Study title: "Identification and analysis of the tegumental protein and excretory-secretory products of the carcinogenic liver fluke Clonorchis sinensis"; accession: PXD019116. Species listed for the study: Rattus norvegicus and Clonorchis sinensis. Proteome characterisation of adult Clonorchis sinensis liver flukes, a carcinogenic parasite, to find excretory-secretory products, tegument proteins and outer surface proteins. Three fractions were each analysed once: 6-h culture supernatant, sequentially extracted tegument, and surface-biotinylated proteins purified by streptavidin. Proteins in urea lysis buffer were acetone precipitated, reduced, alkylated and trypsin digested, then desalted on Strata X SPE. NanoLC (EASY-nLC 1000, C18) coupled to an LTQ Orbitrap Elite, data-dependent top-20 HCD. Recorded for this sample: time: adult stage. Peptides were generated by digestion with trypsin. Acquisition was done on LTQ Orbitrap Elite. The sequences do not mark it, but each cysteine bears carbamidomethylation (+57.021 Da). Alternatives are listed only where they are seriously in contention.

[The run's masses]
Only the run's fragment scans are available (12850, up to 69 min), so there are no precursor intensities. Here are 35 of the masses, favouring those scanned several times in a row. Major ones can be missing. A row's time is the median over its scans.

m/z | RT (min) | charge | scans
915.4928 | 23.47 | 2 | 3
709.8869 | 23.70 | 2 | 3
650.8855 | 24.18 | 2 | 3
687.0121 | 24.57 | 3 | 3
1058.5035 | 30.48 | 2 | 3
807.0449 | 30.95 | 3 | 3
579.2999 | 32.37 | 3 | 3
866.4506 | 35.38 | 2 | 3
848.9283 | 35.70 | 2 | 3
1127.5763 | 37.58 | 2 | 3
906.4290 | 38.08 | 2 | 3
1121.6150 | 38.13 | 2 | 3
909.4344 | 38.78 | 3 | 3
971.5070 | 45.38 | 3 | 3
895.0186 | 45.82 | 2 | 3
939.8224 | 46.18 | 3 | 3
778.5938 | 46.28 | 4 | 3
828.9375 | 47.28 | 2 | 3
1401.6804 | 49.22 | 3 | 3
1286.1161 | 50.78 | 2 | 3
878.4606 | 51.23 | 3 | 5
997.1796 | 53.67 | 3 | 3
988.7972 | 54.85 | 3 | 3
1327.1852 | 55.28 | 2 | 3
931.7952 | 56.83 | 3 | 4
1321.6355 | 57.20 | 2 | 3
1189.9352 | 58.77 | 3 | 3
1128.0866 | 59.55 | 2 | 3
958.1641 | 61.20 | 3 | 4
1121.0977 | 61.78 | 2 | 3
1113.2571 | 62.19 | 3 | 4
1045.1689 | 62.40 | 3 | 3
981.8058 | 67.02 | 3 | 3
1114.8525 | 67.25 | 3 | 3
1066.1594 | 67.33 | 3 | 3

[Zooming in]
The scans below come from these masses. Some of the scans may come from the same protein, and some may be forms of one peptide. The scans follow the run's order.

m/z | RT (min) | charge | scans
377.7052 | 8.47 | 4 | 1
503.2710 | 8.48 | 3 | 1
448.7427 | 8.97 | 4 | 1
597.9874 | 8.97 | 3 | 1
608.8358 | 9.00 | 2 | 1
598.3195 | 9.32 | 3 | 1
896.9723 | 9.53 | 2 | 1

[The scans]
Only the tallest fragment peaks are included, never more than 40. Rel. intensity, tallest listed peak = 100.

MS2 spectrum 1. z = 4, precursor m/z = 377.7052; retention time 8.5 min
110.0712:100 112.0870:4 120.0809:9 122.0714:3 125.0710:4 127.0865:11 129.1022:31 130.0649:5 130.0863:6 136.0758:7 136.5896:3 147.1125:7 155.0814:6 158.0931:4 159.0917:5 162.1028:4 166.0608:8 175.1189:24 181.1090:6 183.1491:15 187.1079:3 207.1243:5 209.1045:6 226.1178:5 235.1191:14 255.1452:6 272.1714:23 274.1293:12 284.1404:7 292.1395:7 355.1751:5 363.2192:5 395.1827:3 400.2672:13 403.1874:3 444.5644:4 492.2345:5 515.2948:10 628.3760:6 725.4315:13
Matched peaks:
y1 +R: 175.12
y2 +P: 272.17
y2++: 136.59
y3 +K: 400.27
y4 +D: 515.29
y5 +I: 628.38
y6 +P: 725.43
y6++: 363.22
b2 +GP: 155.08
b3 +H: 292.14
y1-NH3: 158.09
y2-NH3: 255.15
b3-H2O: 274.13
a2: 127.09
AH-CO internal: 181.11
PH-CO internal: 207.12
AH internal: 209.10
PH internal: 235.12
PW internal: 284.14
PWA internal: 355.18
WAH internal: 395.18
HPWA internal: 492.23
Imm-H: 110.07
Imm-R-NH3: 112.09
Imm-W: 159.09
Putative peptide: GPHPWAHPIDKPR
Confidence in the match: 99%
Lower-ranked matches: none

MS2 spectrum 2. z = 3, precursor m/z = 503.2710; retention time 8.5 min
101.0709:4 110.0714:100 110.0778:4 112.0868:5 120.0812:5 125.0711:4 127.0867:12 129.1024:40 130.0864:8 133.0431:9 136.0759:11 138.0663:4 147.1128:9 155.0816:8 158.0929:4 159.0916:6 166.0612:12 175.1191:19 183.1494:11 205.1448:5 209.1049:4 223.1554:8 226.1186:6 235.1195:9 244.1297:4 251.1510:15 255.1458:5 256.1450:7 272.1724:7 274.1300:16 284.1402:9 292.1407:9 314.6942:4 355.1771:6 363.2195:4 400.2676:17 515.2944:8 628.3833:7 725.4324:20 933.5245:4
The same neutral mass as scan 1, in a different charge state and at about the same time. Recurring here: that scan's b3, y1, y2, y3, y4, y5, y6 and y6++.
Matched peaks:
y1 +R: 175.12
y2 +P: 272.17
y3 +K: 400.27
y4 +D: 515.29
y5 +I: 628.38
y5++: 314.69
y6 +P: 725.43
y6++: 363.22
y8 +AH: 933.52
b2 +GP: 155.08
b3 +H: 292.14
y1-NH3: 158.09
y2-NH3: 255.15
b3-H2O: 274.13
a2: 127.09
AH internal: 209.10
PH internal: 235.12
DK internal: 244.13
PW-CO internal: 256.15
PW internal: 284.14
PWA internal: 355.18
Imm-H: 110.07
Imm-R-NH3: 112.09
Imm-W: 159.09
Putative peptide: GPHPWAHPIDKPR
Confidence in the match: 99%
Lower-ranked matches: none

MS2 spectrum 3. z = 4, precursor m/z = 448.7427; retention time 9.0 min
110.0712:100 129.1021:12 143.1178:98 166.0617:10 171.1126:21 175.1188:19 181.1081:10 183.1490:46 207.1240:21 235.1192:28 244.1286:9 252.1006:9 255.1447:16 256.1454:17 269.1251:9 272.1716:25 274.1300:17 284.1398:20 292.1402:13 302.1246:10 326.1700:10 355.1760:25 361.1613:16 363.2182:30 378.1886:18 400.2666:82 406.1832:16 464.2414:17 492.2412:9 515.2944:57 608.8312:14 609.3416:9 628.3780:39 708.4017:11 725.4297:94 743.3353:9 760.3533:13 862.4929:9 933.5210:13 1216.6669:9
Relative to scan 1, this peptide measures about 284.15 Da heavier. Recurring here: that scan's y1, y2, y3, y4, y5, y6 and y6++.
Matched peaks:
y1 +R: 175.12
y2 +P: 272.17
y3 +K: 400.27
y4 +D: 515.29
y5 +I: 628.38
y6 +P: 725.43
y6++: 363.22
y7 +H: 862.49
y8 +A: 933.52
y10 +PW: 1216.67
y10++: 608.83
b2 +AV: 171.11
y2-NH3: 255.14
y6-NH3: 708.40
a2: 143.12
PH-CO internal: 207.12
PH internal: 235.12
DK internal: 244.13
PW-CO internal: 256.15
NGP internal: 269.13
PW internal: 284.14
GPH internal: 292.14
PID internal: 326.17
PWA internal: 355.18
NGPH internal: 406.18
Imm-H: 110.07
Putative peptide: AVNGPHPWAHPIDKPR
Confidence in the match: 99%
Lower-ranked matches: none

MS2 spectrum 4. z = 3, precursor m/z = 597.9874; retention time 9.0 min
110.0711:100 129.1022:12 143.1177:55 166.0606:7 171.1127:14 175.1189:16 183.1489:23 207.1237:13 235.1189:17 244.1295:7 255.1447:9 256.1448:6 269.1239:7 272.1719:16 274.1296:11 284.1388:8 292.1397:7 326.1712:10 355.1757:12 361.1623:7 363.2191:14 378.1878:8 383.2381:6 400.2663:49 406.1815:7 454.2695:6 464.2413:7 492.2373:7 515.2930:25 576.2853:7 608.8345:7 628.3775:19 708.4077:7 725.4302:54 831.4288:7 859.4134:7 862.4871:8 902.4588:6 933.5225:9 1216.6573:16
The same neutral mass as scan 3, in a different charge state and at about the same time. The peaks in common include scan 3's y4, y5, y6, y6++, y7, y8, y10 and y10++.
Matched peaks:
y1 +R: 175.12
y2 +P: 272.17
y3 +K: 400.27
y4 +D: 515.29
y5 +I: 628.38
y6 +P: 725.43
y6++: 363.22
y7 +H: 862.49
y8 +A: 933.52
y10 +PW: 1216.66
y10++: 608.83
b2 +AV: 171.11
b6: 576.29
b8 +PW: 859.41
y2-NH3: 255.14
y3-NH3: 383.24
y6-NH3: 708.41
a2: 143.12
a8: 831.43
PH-CO internal: 207.12
PH internal: 235.12
DK internal: 244.13
PW-CO internal: 256.14
NGP internal: 269.12
PW internal: 284.14
GPH internal: 292.14
PID internal: 326.17
PWA internal: 355.18
NGPH internal: 406.18
HPWA internal: 492.24
Imm-H: 110.07
Putative peptide: AVNGPHPWAHPIDKPR
Confidence in the match: 99%
Lower-ranked matches: none

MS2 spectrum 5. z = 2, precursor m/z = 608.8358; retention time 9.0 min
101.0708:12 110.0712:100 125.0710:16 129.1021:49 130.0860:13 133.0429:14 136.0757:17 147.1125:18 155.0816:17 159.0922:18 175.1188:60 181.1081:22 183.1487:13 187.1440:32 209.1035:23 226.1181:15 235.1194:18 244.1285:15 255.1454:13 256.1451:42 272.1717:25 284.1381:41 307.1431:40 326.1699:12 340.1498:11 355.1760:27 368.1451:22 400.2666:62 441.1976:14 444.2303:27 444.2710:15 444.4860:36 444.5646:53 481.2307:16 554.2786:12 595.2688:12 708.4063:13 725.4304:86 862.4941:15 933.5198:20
Against scan 2, the neutral mass is about 291.13 Da lighter. The peaks in common include that scan's y1, y2, y3, y6 and y8.
Matched peaks:
y1 +R: 175.12
y2 +P: 272.17
y3 +K: 400.27
y6 +PID: 725.43
y7 +H: 862.49
y8 +A: 933.52
b2 +PW: 284.14
b3 +A: 355.18
y2-NH3: 255.15
y6-NH3: 708.41
a2: 256.15
AH-CO internal: 181.11
AH internal: 209.10
HP internal: 235.12
DK internal: 244.13
PID internal: 326.17
Imm-H: 110.07
Imm-W: 159.09
Putative peptide: PWAHPIDKPR
Confidence in the match: 99%
Lower-ranked matches: none

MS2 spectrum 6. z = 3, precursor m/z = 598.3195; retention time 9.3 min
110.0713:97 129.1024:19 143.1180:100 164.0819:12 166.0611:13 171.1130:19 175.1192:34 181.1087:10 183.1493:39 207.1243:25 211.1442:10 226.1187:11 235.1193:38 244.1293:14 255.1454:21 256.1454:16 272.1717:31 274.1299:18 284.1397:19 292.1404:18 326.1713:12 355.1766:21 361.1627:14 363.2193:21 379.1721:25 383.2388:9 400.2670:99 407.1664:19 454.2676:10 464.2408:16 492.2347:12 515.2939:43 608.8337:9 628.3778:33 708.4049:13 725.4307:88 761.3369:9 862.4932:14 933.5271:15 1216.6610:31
Relative to scan 3, the neutral mass is about 0.99 Da heavier. The peaks in common include scan 3's y4, y5, y6, y6++, y7, y8, y10 and y10++.
Matched peaks:
y1 +R: 175.12
y2 +P: 272.17
y3 +K: 400.27
y4 +D: 515.29
y5 +I: 628.38
y6 +P: 725.43
y6++: 363.22
y7 +H: 862.49
y8 +A: 933.53
y10 +PW: 1216.66
y10++: 608.83
b2 +AV: 171.11
y2-NH3: 255.15
y3-NH3: 383.24
y6-NH3: 708.40
a2: 143.12
PI-CO internal: 183.15
PH-CO internal: 207.12
PI internal: 211.14
PH internal: 235.12
DK internal: 244.13
PW-CO internal: 256.15
PW internal: 284.14
GPH internal: 292.14
PID internal: 326.17
PWA internal: 355.18
N(deam)GPH internal: 407.17
PIDK internal: 454.27
HPWA internal: 492.23
Imm-H: 110.07
Putative peptide: AVN(deam)GPHPWAHPIDKPR
Confidence in the match: 90%
Lower-ranked matches: AVNGPHPWAHPIDKPR via the M+1 peak [5%]

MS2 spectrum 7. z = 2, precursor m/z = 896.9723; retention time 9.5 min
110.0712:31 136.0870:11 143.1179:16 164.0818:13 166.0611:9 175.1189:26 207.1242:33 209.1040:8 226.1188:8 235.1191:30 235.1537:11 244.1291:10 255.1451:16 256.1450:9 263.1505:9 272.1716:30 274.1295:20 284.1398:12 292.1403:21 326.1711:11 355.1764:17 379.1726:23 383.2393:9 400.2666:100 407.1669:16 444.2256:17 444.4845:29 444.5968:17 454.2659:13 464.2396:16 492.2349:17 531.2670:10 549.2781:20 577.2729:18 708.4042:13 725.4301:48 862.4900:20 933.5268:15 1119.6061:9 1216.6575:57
Same neutral mass as scan 6, at another charge and at about the same time. The peaks in common include scan 6's y1, y2, y3, y6, y7, y8 and y10.
Matched peaks:
y1 +R: 175.12
y2 +P: 272.17
y3 +K: 400.27
y6 +PID: 725.43
y7 +H: 862.49
y8 +A: 933.53
y9 +W: 1119.61
y10 +P: 1216.66
b6: 577.27
y2-NH3: 255.15
y3-NH3: 383.24
y6-NH3: 708.40
a2: 143.12
a6: 549.28
PH-CO internal: 207.12
AH internal: 209.10
PH internal: 235.12
DK internal: 244.13
PW-CO internal: 256.15
PW internal: 284.14
GPH internal: 292.14
PID internal: 326.17
PWA internal: 355.18
N(deam)GPH internal: 407.17
PIDK internal: 454.27
HPWA internal: 492.23
Imm-H: 110.07
Putative peptide: AVN(deam)GPHPWAHPIDKPR
Confidence in the match: 85%
Lower-ranked matches: none

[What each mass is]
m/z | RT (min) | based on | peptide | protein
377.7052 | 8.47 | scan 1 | GPHPWAHPIDKPR | Branched-chain-amino-acid aminotransferase (A0A8T1MR01)
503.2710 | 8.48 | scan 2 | GPHPWAHPIDKPR | Branched-chain-amino-acid aminotransferase (A0A8T1MR01)
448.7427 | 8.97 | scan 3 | AVNGPHPWAHPIDKPR | Branched-chain-amino-acid aminotransferase (A0A8T1MR01)
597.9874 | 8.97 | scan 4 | AVNGPHPWAHPIDKPR | Branched-chain-amino-acid aminotransferase (A0A8T1MR01)
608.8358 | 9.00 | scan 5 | PWAHPIDKPR | Branched-chain-amino-acid aminotransferase (A0A8T1MR01)
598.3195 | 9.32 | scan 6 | AVN(deam)GPHPWAHPIDKPR | Branched-chain-amino-acid aminotransferase (A0A8T1MR01)
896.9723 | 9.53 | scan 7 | AVN(deam)GPHPWAHPIDKPR | Branched-chain-amino-acid aminotransferase (A0A8T1MR01)

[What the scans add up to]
- Scans 1, 2, 3, 4, 5, 6 and 7: 3 peptides of Branched-chain-amino-acid aminotransferase (CSKR_103937, A0A8T1MR01). These scans cover residues 400-415 of its 415 residues.